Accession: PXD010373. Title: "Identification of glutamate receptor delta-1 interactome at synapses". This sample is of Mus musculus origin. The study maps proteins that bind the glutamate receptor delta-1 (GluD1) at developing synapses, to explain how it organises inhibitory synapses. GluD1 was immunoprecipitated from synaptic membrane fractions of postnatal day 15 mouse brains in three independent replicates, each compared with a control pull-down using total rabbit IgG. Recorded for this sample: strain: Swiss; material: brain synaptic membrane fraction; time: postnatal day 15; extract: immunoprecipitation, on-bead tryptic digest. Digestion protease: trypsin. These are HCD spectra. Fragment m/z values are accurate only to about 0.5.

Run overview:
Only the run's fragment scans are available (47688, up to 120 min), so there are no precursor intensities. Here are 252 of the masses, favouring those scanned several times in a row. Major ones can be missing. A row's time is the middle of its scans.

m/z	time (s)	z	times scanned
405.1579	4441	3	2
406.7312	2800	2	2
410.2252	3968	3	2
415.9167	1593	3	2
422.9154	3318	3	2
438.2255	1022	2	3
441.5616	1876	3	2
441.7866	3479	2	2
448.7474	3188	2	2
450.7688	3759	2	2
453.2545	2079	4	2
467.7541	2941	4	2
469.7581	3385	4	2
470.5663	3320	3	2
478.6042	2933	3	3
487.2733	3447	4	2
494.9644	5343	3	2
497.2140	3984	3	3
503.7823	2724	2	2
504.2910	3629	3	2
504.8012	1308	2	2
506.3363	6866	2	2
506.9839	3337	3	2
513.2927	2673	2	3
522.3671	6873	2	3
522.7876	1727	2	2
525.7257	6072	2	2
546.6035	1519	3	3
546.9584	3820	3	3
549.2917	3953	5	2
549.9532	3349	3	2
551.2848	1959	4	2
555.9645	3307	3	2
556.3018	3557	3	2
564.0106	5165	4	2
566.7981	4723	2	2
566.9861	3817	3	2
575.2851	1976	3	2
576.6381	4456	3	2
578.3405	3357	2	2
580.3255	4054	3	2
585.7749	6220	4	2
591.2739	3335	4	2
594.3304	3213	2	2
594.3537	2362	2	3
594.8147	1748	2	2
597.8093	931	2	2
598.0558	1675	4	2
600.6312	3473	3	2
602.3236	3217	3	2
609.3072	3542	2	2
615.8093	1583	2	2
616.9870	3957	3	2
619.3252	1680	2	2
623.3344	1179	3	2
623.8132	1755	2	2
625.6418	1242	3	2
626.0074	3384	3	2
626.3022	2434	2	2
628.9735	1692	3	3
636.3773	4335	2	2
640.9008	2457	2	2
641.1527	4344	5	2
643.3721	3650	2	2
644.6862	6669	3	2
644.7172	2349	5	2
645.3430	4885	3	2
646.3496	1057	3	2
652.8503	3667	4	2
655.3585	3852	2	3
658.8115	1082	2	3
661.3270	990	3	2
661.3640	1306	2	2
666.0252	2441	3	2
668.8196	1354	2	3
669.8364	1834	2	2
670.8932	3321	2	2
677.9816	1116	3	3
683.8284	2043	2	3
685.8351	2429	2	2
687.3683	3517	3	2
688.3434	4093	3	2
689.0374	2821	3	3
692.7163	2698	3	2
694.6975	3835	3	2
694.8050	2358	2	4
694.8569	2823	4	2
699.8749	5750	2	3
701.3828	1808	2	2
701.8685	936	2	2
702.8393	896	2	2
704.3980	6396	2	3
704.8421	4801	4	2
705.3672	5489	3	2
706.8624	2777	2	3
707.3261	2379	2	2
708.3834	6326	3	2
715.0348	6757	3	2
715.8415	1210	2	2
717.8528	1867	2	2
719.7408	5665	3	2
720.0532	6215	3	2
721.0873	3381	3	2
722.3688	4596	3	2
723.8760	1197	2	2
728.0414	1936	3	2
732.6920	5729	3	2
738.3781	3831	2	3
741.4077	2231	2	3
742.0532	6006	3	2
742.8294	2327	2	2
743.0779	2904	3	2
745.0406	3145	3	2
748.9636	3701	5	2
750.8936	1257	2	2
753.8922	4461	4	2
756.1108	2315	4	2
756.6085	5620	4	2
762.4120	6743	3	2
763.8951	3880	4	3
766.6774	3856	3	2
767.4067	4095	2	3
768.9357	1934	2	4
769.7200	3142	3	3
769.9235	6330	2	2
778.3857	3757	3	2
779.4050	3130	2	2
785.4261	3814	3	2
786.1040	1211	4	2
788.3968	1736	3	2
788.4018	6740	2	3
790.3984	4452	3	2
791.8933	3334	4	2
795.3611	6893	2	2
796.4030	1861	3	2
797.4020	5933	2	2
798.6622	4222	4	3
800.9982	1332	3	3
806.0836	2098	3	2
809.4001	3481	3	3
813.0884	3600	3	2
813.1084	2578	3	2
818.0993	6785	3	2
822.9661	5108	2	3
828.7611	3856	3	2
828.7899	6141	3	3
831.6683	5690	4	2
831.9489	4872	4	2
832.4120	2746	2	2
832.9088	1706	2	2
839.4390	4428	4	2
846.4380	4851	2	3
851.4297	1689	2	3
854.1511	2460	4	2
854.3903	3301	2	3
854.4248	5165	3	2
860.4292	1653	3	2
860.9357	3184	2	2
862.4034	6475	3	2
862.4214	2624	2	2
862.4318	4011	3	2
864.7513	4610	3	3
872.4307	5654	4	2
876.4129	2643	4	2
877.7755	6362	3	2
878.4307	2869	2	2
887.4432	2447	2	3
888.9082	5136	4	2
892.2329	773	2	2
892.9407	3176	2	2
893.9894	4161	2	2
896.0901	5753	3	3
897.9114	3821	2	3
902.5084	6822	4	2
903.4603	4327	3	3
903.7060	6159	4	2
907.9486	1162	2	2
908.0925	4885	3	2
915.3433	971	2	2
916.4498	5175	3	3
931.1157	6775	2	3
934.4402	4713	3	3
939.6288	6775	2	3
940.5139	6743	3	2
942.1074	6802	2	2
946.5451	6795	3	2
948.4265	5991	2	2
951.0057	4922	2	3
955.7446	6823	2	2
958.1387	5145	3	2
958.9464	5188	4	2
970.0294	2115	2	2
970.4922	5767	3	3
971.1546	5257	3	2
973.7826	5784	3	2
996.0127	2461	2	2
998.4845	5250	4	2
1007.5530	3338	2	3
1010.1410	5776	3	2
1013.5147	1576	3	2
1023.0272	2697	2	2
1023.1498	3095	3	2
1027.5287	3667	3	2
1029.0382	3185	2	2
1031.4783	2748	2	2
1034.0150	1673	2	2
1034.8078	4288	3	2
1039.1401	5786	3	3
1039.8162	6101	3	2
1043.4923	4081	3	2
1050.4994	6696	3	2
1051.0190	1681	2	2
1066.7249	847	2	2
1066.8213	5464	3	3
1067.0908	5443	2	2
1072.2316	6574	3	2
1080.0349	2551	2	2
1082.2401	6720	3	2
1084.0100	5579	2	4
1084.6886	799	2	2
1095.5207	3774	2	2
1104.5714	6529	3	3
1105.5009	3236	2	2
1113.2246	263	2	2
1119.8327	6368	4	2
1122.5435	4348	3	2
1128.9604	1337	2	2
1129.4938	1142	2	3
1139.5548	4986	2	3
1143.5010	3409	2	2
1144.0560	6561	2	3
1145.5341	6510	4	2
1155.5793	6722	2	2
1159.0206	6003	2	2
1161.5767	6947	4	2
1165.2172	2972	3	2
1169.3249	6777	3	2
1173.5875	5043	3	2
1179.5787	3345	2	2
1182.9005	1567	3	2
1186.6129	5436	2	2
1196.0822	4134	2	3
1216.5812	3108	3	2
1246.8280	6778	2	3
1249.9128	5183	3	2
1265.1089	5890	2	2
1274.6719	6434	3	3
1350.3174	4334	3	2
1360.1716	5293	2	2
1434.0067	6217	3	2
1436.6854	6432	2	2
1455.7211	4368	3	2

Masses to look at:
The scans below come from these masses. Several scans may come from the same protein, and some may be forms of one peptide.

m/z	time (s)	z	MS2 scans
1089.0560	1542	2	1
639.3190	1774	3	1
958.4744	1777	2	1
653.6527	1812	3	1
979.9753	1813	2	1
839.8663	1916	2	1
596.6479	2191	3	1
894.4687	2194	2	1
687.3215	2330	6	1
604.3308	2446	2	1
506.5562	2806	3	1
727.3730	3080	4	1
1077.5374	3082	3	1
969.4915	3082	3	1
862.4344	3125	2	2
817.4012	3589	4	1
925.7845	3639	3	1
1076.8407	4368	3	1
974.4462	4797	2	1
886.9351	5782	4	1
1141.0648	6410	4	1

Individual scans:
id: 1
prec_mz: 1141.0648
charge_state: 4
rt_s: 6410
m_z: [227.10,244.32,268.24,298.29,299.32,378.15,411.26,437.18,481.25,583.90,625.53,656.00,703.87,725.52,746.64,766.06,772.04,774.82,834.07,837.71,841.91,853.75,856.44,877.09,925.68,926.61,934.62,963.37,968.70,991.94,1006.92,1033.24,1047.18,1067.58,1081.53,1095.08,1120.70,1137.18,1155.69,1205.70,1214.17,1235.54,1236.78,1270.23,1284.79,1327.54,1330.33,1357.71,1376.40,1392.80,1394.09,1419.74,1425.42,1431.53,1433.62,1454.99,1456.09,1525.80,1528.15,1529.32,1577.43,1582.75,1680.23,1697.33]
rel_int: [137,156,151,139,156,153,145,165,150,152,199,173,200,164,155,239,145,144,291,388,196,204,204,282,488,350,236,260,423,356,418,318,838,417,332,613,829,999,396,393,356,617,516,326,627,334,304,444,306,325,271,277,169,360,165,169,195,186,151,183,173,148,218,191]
Peptide candidates:
1) TFLQELERYKEDNIELAFDDLEPVADDSVAAVDQASHLVR - 0.90
Source protein: Unconventional myosin-XVIIIa (Myo18a, Q9JMH9)
Labelled peaks: 1120.70: b18^2, 1235.54: b20^2 or y23^2, 925.68: y8 or y18^2, 1327.54: y25^2, 834.07: b13^2, 877.09: y17^2, 1419.74: b11-H2O, 1454.99: b24^2, 583.90: y11^2, 1582.75: y15, 774.82: y22^3

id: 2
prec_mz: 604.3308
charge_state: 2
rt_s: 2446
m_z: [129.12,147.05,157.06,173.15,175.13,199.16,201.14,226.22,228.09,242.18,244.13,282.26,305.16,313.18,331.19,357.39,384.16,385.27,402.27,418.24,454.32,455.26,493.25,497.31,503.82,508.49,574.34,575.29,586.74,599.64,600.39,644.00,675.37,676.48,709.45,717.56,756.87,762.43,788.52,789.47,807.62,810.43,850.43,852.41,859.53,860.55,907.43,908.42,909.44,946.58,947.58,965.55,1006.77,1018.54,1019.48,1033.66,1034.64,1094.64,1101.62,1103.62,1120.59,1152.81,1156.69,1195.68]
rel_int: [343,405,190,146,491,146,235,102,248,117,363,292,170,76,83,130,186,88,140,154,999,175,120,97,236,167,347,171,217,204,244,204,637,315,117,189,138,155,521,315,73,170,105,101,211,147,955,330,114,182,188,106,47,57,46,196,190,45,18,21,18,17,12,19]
Peptide candidates:
1) SSSSALTGVLSAK - 0.99
Source protein: Coiled-coil domain containing 149 (Ccdc149, F6V035)
Labelled peaks: 675.37: y7, 788.52: y8, 175.13: b2, 147.05: a2 or y1, 244.13: b3-H2O, 574.34: y6, 129.12: y1-H2O, 789.47: y8 13C, 676.48: y7 13C, 201.14: y2-NH3, 859.53: y9, 1033.66: y11, 157.06: b2-H2O, 946.58: y10, 575.29: y6 13C, 305.16: y3, 508.49: y11-H2O^2, 762.43: a9, 418.24: y4, 860.55: y9 13C, 402.27: b5-H2O, 331.19: b4-H2O, 1103.62: y12-NH3, 1120.59: y12

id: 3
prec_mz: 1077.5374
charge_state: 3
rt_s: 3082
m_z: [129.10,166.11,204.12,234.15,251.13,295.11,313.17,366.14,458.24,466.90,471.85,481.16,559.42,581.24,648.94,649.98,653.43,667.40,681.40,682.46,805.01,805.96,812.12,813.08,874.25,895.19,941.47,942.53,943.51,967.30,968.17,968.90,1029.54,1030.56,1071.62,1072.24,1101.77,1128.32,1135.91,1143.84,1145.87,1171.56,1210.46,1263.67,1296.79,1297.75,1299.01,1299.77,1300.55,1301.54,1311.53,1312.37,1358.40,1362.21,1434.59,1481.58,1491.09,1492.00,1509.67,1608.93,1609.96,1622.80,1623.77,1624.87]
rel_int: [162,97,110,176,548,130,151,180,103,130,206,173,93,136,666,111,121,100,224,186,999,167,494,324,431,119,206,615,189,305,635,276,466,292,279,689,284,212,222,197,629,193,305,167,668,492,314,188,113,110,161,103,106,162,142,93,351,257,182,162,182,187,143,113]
Peptide candidates:
1) LHDDEAMETEKPLLPSQPAVSPQASTPVSR - 0.99
Source protein: TP53-binding protein 1 (Tp53bp1, P70399)
Labelled peaks: 805.01: y16^2, 1296.79: y13, 648.94: y13^2, 968.17: b17^2, 1145.87: y22^2, 942.53: y9, 251.13: b2, 812.12: b14^2 or b7, 1297.75: y13 13C, 1029.54: y10, 1491.09: y28^2, 1210.46: y23^2, 1101.77: b20^2, 1071.62: precursor-H2O^3, 681.40: b6, 941.47: b8, 1171.56: b10, 943.51: y9 13C, 1622.80: b14, 1609.96: y16 13C, 1509.67: b13, 366.14: b3, 481.16: b4, 1608.93: y16, 1311.53: y25^2, 1623.77: b14 13C, 895.19: b16-H2O^2, 458.24: y4, 559.42: y5

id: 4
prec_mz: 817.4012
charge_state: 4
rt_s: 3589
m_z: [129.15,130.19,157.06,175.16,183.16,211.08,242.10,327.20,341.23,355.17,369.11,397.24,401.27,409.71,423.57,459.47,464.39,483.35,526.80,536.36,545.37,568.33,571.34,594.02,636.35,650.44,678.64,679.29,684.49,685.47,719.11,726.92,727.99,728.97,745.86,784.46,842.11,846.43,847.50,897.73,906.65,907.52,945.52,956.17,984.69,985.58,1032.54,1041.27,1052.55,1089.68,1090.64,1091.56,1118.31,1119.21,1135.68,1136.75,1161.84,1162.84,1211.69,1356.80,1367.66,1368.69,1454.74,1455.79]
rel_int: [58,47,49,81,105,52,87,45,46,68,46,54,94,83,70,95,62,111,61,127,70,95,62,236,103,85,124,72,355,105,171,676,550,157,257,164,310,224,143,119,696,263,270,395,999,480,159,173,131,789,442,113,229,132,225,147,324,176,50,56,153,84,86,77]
Peptide candidates:
1) TTGTRETVVSGPLGVEDISPSMSPDDKSFTR - 0.99
Source protein: TP53-binding protein 1 (Tp53bp1, P70399)
Labelled peaks: 984.69: y18^2, 1089.68: y20^2, 906.65: y16^2, 726.92: y20^3, 956.17: y17^2, 684.49: y12^2, 1161.84: y22^2, 842.11: y15^2, 945.52: b9, 745.86: y21^3, 594.02: b12^2, 1118.31: y21^2, 846.43: b8, 1041.27: y19^2, 1032.54: b10, 1367.66: y12, 847.50: b8 13C, 1052.55: y9, 483.35: y8^2, 242.10: b3-H2O, 1454.74: y13, 650.44: b13^2, 1368.69: y12 13C, 175.16: y1, 545.37: b11^2, 526.80: y9^2, 1356.80: b14, 157.06: y1-H2O

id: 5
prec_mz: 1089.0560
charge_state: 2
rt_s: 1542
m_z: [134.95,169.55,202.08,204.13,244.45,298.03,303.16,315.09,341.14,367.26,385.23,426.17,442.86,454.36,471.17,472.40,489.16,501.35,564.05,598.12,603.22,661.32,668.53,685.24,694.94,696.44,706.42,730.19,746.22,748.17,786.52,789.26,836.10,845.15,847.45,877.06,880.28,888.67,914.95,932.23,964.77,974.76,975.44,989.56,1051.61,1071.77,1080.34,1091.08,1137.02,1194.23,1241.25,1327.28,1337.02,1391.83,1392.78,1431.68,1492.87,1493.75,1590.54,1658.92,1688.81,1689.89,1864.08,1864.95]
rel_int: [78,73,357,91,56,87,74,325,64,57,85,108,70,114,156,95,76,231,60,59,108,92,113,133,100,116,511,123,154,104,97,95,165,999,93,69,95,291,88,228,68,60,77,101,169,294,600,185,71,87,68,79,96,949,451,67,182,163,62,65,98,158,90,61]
Peptide candidates:
1) SNISSPVTPTAASSSSTTPTRK - 0.99
Source protein: TP53-binding protein 1 (Tp53bp1, P70399)
Labelled peaks: 845.15: y17^2, 1391.83: y14, 1080.34: precursor-H2O^2, 1392.78: y14 13C, 202.08: b2, 315.09: b3, 888.67: y18^2, 501.35: y4, 932.23: y19^2, 1492.87: y15, 1051.61: y10, 836.10: y17-H2O^2, 1493.75: y15 13C, 471.17: b5-H2O, 685.24: b7, 696.44: y14^2, 668.53: b7-NH3, 1688.81: y17, 786.52: b8, 298.03: b3-NH3, 385.23: b4-NH3, 489.16: b5, 303.16: y2, 964.77: y9, 1658.92: b18-H2O

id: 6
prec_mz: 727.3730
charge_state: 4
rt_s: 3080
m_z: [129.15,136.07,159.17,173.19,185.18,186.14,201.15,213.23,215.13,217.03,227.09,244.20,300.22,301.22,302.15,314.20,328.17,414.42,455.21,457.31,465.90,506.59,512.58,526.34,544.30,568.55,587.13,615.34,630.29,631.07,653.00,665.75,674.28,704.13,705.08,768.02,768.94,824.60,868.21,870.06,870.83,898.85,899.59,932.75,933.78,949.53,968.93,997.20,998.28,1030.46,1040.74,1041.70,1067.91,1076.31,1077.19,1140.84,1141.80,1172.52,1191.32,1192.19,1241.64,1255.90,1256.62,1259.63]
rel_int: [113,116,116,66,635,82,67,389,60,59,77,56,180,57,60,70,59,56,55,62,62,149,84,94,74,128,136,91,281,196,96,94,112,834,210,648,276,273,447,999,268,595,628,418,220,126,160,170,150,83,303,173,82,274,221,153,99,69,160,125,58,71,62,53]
Peptide candidates:
1) LVSPETEASEESLQFSLEKPTTAERK - 0.99
Source protein: TP53-binding protein 1 (Tp53bp1, P70399)
Labelled peaks: 870.06: y23^3, 704.13: y12^2, 768.02: y13^2, 185.18: a2, 898.85: y24^3, 868.21: y15^2 or b16^2, 932.75: y16^2, 213.23: b2, 1040.74: y18^2, 630.29: y11^2 or b12^2, 1076.31: y19^2, 824.60: y14^2 or b15^2, 300.22: b3, 997.20: y17^2, 1191.32: y21^2, 1140.84: y20^2, 587.13: y10^2 or b11^2, 129.15: y1-H2O, 526.34: b5, 512.58: y13^3, 1255.90: y22^2, 314.20: b6^2, 1172.52: b11, 465.90: y8^2

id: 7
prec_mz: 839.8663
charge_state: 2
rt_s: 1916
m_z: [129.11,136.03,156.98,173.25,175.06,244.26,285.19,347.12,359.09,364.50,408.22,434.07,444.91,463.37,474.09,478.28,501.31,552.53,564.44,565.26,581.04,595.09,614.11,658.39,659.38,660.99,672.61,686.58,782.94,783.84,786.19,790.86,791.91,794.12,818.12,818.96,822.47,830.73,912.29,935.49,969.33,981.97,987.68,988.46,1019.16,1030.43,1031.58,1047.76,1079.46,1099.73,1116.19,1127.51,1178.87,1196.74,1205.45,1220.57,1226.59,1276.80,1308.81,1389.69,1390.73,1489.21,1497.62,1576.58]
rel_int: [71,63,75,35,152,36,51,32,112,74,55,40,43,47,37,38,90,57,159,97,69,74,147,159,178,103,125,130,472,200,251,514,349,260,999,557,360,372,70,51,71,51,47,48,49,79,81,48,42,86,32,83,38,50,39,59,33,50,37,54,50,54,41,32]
Peptide candidates: no reliable match

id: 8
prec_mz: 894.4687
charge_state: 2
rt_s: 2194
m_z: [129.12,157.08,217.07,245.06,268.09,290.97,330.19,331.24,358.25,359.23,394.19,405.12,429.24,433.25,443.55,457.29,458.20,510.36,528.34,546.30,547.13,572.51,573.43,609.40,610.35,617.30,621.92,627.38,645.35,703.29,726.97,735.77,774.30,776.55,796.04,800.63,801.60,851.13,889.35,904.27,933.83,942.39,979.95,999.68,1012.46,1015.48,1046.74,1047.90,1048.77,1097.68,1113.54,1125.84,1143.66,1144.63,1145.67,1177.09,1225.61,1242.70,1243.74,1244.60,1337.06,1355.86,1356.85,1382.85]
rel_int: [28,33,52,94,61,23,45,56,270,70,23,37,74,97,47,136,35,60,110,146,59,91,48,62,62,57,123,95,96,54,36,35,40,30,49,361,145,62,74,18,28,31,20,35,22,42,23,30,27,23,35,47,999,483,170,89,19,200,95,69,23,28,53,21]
Peptide candidates:
1) STPFIVPSSPTEQGGRK - 0.90
Source protein: TP53-binding protein 1 (Tp53bp1, P70399)
Labelled peaks: 1143.66: y11, 1144.63: y11 13C, 800.63: y15^2, 1242.70: y12, 546.30: b5, 621.92: y12^2, 528.34: b5-H2O or y5-NH3, 433.25: b4, 645.35: b6, 627.38: b6-H2O, 572.51: y11^2, 851.13: y16^2, 268.09: b3-H2O, 547.13: b5 13C, 129.12: y1-H2O, 1355.86: y13, 1225.61: b12-H2O

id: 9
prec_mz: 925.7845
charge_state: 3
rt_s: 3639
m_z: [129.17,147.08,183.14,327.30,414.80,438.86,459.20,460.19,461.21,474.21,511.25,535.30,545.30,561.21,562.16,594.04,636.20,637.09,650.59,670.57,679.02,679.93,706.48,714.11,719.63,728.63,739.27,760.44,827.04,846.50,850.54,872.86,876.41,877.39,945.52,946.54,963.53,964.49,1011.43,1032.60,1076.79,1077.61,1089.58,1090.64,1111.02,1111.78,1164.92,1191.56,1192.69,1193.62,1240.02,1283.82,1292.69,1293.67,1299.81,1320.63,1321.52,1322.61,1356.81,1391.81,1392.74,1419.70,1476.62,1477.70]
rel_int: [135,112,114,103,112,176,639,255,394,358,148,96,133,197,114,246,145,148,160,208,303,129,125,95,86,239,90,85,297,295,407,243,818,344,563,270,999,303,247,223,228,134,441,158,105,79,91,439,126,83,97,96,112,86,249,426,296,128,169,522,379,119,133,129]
Relative to scan 4, this peptide measures about 491.24 Da lighter. Shared peaks include that scan's b8, b9, b10, b11^2, b12^2, b13^2 and b14. Moved by the same mass, divided by the ion's charge: that scan's y9 to 561.21 (y5 here), y12 to 876.41 (y8 here), y12^2 to 438.86 (y8^2 here), y13 to 963.53 (y9 here), y21^2 to 872.86 (y17^2 here).
Peptide candidates:
1) TTGTRETVVSGPLGVEDISPSMSPDDK - 0.99
Source protein: TP53-binding protein 1 (Tp53bp1, P70399)
Labelled peaks: 963.53: y9, 876.41: y8, 945.52: b9, 1089.58: b11, 1191.56: y11, 1320.63: y12, 850.54: b17^2, 474.21: y4, 877.39: y8 13C, 679.02: b14^2, 964.49: y9 13C, 1321.52: y12 13C, 846.50: b8, 946.54: b9 13C, 1299.81: b13, 594.04: b12^2, 872.86: y17^2, 728.63: b15^2, 1032.60: b10, 561.21: y5, 438.86: y8^2, 1356.81: b14, 650.59: b13^2, 1090.64: b11 13C, 129.17: y1-H2O, 545.30: b11^2, 1476.62: y14, 1477.70: y14 13C, 1192.69: y11 13C, 1419.70: y13, 147.08: y1, 719.63: b15-H2O^2

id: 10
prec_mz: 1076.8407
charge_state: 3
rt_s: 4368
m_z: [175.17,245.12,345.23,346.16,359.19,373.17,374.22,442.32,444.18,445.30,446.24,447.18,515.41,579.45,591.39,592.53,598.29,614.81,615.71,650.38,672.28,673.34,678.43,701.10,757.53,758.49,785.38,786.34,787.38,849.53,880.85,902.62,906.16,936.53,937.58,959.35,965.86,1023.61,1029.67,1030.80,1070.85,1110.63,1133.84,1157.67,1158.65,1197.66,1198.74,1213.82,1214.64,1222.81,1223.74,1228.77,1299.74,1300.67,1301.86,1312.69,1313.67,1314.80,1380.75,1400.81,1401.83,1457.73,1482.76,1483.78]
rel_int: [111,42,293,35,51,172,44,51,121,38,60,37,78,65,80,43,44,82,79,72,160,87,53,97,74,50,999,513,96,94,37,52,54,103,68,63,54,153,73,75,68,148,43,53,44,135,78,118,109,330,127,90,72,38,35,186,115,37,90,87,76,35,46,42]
Peptide candidates:
1) RSDSPEIPFQAATGSSDGLDSSSSGNSFVGLR - 0.99
Source protein: TP53-binding protein 1 (Tp53bp1, P70399)
Labelled peaks: 785.38: b7, 786.34: b7 13C, 1222.81: y25^2, 345.23: y3, 1312.69: y13, 672.28: b6, 1023.61: y10, 1110.63: y11, 1197.66: y12, 444.18: y4, 1213.82: y25-H2O^2, 1313.67: y13 13C, 175.17: y1, 936.53: y9, 701.10: b13^2, 849.53: y8, 1228.77: b11, 1400.81: b13, 673.34: b6 13C, 614.81: b11^2, 591.39: y5, 1198.74: y12 13C, 1401.83: b13 13C, 1029.67: b9, 1299.74: b12, 650.38: b12^2, 937.58: y9 13C, 579.45: b10^2, 446.24: b4, 906.16: y19-H2O^2, 1157.67: b10, 678.43: y6, 902.62: b18^2, 359.19: b3, 1482.76: y15, 1158.65: b10 13C, 1483.78: y15 13C, 445.30: y4 13C, 1300.67: b12 13C, 1457.73: b14

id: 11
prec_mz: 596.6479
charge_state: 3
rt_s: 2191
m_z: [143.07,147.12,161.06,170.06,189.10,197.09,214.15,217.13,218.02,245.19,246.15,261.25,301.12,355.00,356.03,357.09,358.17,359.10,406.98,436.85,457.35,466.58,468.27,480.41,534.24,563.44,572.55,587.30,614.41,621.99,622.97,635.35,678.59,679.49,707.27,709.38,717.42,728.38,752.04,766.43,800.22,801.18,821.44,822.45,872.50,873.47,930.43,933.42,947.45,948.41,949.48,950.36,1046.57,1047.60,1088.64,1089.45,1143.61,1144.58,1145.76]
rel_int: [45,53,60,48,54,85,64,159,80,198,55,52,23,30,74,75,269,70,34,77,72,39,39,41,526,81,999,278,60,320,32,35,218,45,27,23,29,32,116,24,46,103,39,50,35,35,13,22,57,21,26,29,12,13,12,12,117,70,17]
The same neutral mass as scan 8, at another charge and at about the same time. Shared peaks include that scan's y11, y11^2 and y12^2.
Peptide candidates:
1) STPFIVPSSPTEQGGRK - 0.99
Source protein: TP53-binding protein 1 (Tp53bp1, P70399)
Labelled peaks: 572.55: y11^2, 534.24: y15^3, 621.99: y12^2, 678.59: y13^2, 217.13: b4^2, 1143.61: y11, 752.04: y14^2, 563.44: y11-H2O^2, 436.85: y8^2, 1144.58: y11 13C, 161.06: a2, 189.10: b2, 147.12: y1, 480.41: y9^2, 821.44: b16^2, 872.50: y8, 1046.57: y10

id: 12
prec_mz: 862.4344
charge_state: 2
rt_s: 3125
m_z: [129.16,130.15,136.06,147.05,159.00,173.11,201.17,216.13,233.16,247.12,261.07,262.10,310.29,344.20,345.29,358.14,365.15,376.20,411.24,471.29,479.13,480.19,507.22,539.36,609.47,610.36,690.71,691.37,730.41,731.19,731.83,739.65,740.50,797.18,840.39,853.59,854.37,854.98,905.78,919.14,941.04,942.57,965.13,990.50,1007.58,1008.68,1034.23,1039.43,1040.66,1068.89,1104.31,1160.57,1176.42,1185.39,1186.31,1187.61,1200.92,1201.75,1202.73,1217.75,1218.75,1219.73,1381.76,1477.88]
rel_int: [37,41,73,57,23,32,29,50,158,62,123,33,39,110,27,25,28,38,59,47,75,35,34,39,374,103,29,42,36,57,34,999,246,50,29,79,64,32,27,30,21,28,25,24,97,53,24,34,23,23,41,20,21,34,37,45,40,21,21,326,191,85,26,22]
Peptide candidates: no confident match

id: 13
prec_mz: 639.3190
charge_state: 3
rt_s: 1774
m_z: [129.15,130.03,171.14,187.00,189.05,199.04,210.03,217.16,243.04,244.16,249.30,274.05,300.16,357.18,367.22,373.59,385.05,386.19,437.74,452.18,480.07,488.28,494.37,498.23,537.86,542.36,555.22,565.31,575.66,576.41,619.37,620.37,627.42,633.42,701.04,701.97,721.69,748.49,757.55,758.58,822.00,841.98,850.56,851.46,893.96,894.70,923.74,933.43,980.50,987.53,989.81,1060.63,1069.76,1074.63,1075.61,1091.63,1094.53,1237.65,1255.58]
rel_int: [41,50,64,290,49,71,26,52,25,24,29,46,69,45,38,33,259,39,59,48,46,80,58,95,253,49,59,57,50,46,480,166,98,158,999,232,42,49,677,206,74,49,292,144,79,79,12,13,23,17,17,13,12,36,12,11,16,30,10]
Peptide candidates:
1) ESGELYYSIEKEGQRK - 0.99
Source protein: TP53-binding protein 1 (Tp53bp1, P70399)
Labelled peaks: 701.04: y11^2, 757.55: y12^2, 619.37: y10^2, 850.56: y14^2, 385.05: b4-H2O, 537.86: y9^2, 633.42: precursor-H2O^3, 498.23: b5-H2O, 488.28: y4, 893.96: y15^2, 822.00: y13^2, 199.04: b2-H2O, 437.74: y7^2, 494.37: y8^2, 217.16: b2, 130.03: y1-NH3, 748.49: y12-H2O^2, 189.05: a2, 274.05: b3, 129.15: y1-H2O, 386.19: b4-H2O 13C, 1074.63: y9, 1237.65: y10, 987.53: y8, 1075.61: y9 13C

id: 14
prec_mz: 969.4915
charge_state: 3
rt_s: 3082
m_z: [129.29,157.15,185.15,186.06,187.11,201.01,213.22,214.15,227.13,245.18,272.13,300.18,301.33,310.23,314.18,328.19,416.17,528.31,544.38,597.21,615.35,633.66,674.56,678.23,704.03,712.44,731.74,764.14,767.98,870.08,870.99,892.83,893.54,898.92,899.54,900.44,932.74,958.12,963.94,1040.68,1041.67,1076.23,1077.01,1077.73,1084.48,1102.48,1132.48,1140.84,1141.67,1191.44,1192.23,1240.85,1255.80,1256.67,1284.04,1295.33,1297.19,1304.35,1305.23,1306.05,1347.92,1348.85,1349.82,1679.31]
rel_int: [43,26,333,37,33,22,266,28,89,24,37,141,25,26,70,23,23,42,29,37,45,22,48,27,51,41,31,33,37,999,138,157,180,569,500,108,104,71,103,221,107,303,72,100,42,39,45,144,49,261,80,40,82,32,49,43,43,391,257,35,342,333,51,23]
The same neutral mass as scan 6, at another charge and at about the same time. The peaks in common include scan 6's y16^2, y18^2, y19^2, y20^2, y21^2, y22^2, y23^3 and y24^3.
Peptide candidates:
1) LVSPETEASEESLQFSLEKPTTAERK - 0.90
Source protein: TP53-binding protein 1 (Tp53bp1, P70399)
Labelled peaks: 870.08: y23^3, 898.92: y24^3, 1304.35: y23^2, 1347.92: y24^2, 185.15: a2, 1076.23: y19^2, 213.22: b2, 1191.44: y21^2, 1040.68: y18^2, 892.83: y24-H2O^3, 1140.84: y20^2, 300.18: b3, 932.74: y16^2, 963.94: precursor-H2O^3, 1255.80: y22^2, 704.03: y12^2, 1295.33: y23-H2O^2, 767.98: y13^2, 272.13: a3

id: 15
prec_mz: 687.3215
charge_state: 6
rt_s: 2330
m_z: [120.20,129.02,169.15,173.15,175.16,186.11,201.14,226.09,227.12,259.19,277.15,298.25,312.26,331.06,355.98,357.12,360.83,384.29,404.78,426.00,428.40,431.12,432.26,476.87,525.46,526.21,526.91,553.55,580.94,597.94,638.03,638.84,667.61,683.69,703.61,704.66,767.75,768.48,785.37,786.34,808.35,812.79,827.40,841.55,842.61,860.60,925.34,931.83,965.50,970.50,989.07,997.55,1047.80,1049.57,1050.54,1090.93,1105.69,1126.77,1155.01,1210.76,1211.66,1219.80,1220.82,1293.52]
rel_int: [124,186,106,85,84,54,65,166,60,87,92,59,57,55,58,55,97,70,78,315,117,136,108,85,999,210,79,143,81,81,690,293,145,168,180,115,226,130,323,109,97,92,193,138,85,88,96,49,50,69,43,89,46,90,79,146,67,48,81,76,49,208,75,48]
Peptide candidates:
1) GSGEKPASAPVDDTESLHSQGEEEFEMPQPPHGHVLHR - 0.90
Source protein: TP53-binding protein 1 (Tp53bp1, P70399)
Labelled peaks: 525.46: y9^2, 638.03: y11^2, 785.37: b9, 1219.80: b24^2, 703.61: y12^2, 1090.93: b22^2, 841.55: y14^2, 120.20: imm. F, 428.40: y7^2, 786.34: b9 13C, 1049.57: y9, 997.55: b20^2, 476.87: y8^2, 175.16: y1, 1155.01: b23^2, 1210.76: b24-H2O^2, 312.26: y2, 331.06: b4, 1293.52: b25^2

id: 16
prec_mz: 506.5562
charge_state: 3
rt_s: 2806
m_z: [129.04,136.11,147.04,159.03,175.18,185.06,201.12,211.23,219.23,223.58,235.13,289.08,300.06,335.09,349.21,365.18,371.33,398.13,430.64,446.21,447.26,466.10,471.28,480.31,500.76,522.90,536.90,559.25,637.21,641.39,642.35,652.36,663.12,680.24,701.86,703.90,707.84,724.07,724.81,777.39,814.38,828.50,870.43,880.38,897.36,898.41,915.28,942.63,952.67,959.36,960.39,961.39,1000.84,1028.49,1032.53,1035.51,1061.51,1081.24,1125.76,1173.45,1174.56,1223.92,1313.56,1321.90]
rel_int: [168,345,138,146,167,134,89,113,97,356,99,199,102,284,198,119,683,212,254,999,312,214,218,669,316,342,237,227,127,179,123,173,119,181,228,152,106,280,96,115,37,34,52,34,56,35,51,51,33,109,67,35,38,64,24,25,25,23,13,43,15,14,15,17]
Peptide candidates:
1) ASGTEAADFALPSSR plus a calcium ion in place of two protons (+37.947 Da), site not determined - 0.90
Source protein: TP53-binding protein 1 (Tp53bp1, P70399)
Labelled peaks: 446.21: y4 or b5, 371.33: b8^2, 480.31: b10^2, 223.58: y4^2 or b5^2, 500.76: precursor-H2O^3, 724.07: y14^2, 536.90: y10^2 or b11^2, 559.25: y5, 471.28: b10-H2O^2, 466.10: y8^2, 349.21: y3, 680.24: y13^2, 175.18: y1, 159.03: b2, 777.39: y7, 959.36: b10, 960.39: b10 13C, 870.43: b9-H2O

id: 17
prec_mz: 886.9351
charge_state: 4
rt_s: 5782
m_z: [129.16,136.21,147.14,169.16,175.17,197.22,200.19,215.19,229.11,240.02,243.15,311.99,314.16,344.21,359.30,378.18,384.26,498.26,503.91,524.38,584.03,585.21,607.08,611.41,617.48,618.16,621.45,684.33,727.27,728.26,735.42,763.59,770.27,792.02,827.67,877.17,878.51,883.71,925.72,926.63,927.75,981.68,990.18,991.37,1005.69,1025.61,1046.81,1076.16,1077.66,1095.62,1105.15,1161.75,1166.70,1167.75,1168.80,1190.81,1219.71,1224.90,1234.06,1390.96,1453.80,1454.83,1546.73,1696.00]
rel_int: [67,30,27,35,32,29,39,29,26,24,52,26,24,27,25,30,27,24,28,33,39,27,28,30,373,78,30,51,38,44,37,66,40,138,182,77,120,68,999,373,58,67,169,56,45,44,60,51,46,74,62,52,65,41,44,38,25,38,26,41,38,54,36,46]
Peptide candidates:
1) YKEDNIELAFDDLEPVADDSVAAVDQASHLVR - 0.99
Source protein: Unconventional myosin-XVIIIa (Myo18a, Q9JMH9)
Labelled peaks: 925.72: y18^2 or y8, 617.48: y18^3, 827.67: y16^2, 990.18: y19^2, 792.02: y15^2, 877.17: y17^2, 1095.62: y10, 763.59: b6, 1166.70: y11, 1046.81: y20^2, 1161.75: y22^2, 1077.66: y10-H2O, 1696.00: b14, 1005.69: b8, 1167.75: y11 13C, 584.03: y11^2, 1453.80: b12, 524.38: y4, 175.17: y1, 611.41: y5

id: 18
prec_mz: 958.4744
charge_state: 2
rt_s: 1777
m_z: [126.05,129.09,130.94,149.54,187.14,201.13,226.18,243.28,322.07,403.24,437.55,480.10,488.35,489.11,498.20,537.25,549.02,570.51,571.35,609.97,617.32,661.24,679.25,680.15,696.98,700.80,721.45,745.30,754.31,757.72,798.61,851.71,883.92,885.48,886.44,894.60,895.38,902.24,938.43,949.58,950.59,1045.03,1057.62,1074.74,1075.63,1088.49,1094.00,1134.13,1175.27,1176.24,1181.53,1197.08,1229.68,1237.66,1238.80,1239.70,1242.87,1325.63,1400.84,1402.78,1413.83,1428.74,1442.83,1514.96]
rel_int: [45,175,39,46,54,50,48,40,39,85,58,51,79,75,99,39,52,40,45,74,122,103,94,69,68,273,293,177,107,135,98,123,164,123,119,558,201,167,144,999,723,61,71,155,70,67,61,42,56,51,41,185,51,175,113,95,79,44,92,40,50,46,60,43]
The same neutral mass as scan 13, in a different charge state and at about the same time. Recurring here: scan 13's y9, y10, y11^2 and y12^2.
Peptide candidates:
1) ESGELYYSIEKEGQRK - 0.99
Source protein: TP53-binding protein 1 (Tp53bp1, P70399)
Labelled peaks: 949.58: precursor-H2O^2, 700.80: y11^2, 745.30: y6, 129.09: y1-H2O, 1237.66: y10, 1074.74: y9, 757.72: y12^2, 617.32: y5, 1238.80: y10 13C, 661.24: b6-H2O, 498.20: b5-H2O, 679.25: b6, 1400.84: y11, 403.24: b4, 1057.62: y9-NH3, 1075.63: y9 13C, 1428.74: b12

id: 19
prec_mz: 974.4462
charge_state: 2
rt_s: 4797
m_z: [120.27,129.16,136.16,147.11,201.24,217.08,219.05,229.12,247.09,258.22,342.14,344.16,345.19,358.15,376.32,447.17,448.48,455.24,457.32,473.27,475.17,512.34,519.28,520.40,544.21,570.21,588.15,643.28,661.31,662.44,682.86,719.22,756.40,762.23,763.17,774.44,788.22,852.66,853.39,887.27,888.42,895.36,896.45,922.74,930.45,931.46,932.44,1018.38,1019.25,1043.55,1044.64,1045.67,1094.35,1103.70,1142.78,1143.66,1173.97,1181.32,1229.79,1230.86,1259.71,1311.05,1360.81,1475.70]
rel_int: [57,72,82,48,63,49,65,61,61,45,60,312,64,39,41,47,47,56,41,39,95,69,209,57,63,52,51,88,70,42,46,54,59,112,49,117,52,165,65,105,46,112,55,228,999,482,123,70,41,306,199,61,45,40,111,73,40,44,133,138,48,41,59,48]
Peptide candidates:
1) DEPMDMSVIPAGGEPFQK - 0.99
Source protein: a variant or close relative of TP53-binding protein 1 (Tp53bp1, P70399)
Labelled peaks: 930.45: y9, 931.46: y9 13C, 1043.55: y10, 519.28: y4, 1044.64: y10 13C, 852.66: y16^2, 1229.79: y12, 762.23: y7, 1142.78: y11, 887.27: b8-H2O, 1143.66: y11 13C, 129.16: y1-H2O, 1018.38: b9, 342.14: b3, 1360.81: y13, 520.40: y4 13C, 455.24: b4-H2O, 719.22: b6, 570.21: b5-H2O, 788.22: b7-H2O, 588.15: b5, 763.17: y7 13C, 217.08: a2, 147.11: y1, 1475.70: y14, 888.42: b8-H2O 13C, 258.22: y2-NH3, 1019.25: b9 13C, 473.27: b4

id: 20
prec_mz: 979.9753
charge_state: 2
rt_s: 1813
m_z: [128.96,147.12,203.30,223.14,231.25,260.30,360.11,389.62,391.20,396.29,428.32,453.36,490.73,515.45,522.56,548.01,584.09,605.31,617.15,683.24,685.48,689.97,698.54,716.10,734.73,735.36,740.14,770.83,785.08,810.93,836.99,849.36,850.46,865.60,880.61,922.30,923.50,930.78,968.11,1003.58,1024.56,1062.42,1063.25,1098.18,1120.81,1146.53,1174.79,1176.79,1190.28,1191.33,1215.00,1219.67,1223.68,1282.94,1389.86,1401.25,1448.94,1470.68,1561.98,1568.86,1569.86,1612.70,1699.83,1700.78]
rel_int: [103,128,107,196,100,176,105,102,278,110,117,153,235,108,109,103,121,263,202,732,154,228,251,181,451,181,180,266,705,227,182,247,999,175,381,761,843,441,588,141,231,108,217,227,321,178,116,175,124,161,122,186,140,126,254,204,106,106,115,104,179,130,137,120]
Peptide candidates:
1) SSGSLGHRPSQEMDVMLK - 0.90
Source protein: Centrosomal protein of 170 kDa (Cep170, Q6A065)
Labelled peaks: 850.46: b16^2, 785.08: b15^2, 391.20: y3, 605.31: y5, 260.30: y2, 865.60: y7, 1223.68: b12, 1699.83: b16, 147.12: y1 or a2, 1700.78: b16 13C, 1062.42: y9-H2O, 1470.68: y12, 1568.86: b15, 548.01: b11^2, 128.96: y1-H2O

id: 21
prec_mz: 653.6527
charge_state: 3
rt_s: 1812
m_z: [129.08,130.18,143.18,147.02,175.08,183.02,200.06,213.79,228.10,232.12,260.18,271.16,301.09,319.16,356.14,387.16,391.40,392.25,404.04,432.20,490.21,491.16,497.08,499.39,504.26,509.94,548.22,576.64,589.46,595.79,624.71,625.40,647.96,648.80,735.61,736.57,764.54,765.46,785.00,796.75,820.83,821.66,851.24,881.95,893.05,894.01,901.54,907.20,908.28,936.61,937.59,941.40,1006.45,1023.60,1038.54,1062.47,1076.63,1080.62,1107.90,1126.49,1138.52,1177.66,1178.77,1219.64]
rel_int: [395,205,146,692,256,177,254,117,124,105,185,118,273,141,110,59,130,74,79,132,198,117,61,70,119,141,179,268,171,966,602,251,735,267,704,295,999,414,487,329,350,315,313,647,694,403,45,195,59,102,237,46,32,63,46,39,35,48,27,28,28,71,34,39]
The same neutral mass as scan 20, at another charge and at about the same time. The peaks in common include scan 20's b15^2, y2 and y3.
Peptide candidates:
1) SSGSLGHRPSQEMDVMLK - 0.99
Source protein: Centrosomal protein of 170 kDa (Cep170, Q6A065)
Labelled peaks: 764.54: y13^2, 595.79: y16^3, 647.96: precursor-H2O^3, 735.61: b14^2, 893.05: y16^2, 147.02: y1, 624.71: y17^3, 785.00: b15^2, 129.08: y1-H2O, 820.83: y14^2, 301.09: b4-H2O, 576.64: y15^3, 175.08: b2, 490.21: y4, 907.20: b17^2, 260.18: y2, 589.46: y10^2, 319.16: b4, 509.94: y13^3, 432.20: b5, 391.40: y3, 232.12: b3, 936.61: y17^2, 1177.66: y10, 1080.62: y9, 1062.47: y9-H2O, 1076.63: b11-H2O, 1178.77: y10 13C

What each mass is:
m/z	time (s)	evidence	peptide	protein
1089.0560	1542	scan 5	SNISSPVTPTAASSSSTTPTRK	Tp53bp1
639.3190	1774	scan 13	ESGELYYSIEKEGQRK	Tp53bp1
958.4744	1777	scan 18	ESGELYYSIEKEGQRK	Tp53bp1
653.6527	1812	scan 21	SSGSLGHRPSQEMDVMLK	Cep170
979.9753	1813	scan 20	SSGSLGHRPSQEMDVMLK	Cep170
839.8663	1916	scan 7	no label	-
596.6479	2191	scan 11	STPFIVPSSPTEQGGRK	Tp53bp1
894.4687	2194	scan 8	STPFIVPSSPTEQGGRK	Tp53bp1
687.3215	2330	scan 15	GSGEKPASAPVDDTESLHSQGEEEFEMPQPPHGHVLHR	Tp53bp1
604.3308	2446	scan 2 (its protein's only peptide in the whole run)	SSSSALTGVLSAK	Ccdc149 (rests on one peptide)
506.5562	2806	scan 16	ASGTEAADFALPSSR, carrying a calcium ion in place of two protons (+37.947 Da) at an undetermined site	Tp53bp1
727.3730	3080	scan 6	LVSPETEASEESLQFSLEKPTTAERK	Tp53bp1
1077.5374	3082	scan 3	LHDDEAMETEKPLLPSQPAVSPQASTPVSR	Tp53bp1
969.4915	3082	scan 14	LVSPETEASEESLQFSLEKPTTAERK	Tp53bp1
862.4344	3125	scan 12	no label	-
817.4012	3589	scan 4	TTGTRETVVSGPLGVEDISPSMSPDDKSFTR	Tp53bp1
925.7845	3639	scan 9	TTGTRETVVSGPLGVEDISPSMSPDDK	Tp53bp1
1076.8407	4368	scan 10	RSDSPEIPFQAATGSSDGLDSSSSGNSFVGLR	Tp53bp1
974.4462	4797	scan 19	DEPMDMSVIPAGGEPFQK	a variant or close relative of Tp53bp1
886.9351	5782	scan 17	YKEDNIELAFDDLEPVADDSVAAVDQASHLVR	Myo18a
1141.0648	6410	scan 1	TFLQELERYKEDNIELAFDDLEPVADDSVAAVDQASHLVR	Myo18a

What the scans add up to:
- Scans 1 and 17: 2 peptides of Unconventional myosin-XVIIIa (Myo18a, Q9JMH9). These scans cover residues 825-864 of its 2050 residues.
- Scans 3, 4, 5, 6, 8, 9, 10, 11, 13, 14, 15, 16, 18 and 19: 11 peptides of TP53-binding protein 1 (Tp53bp1, P70399) or of its close relatives.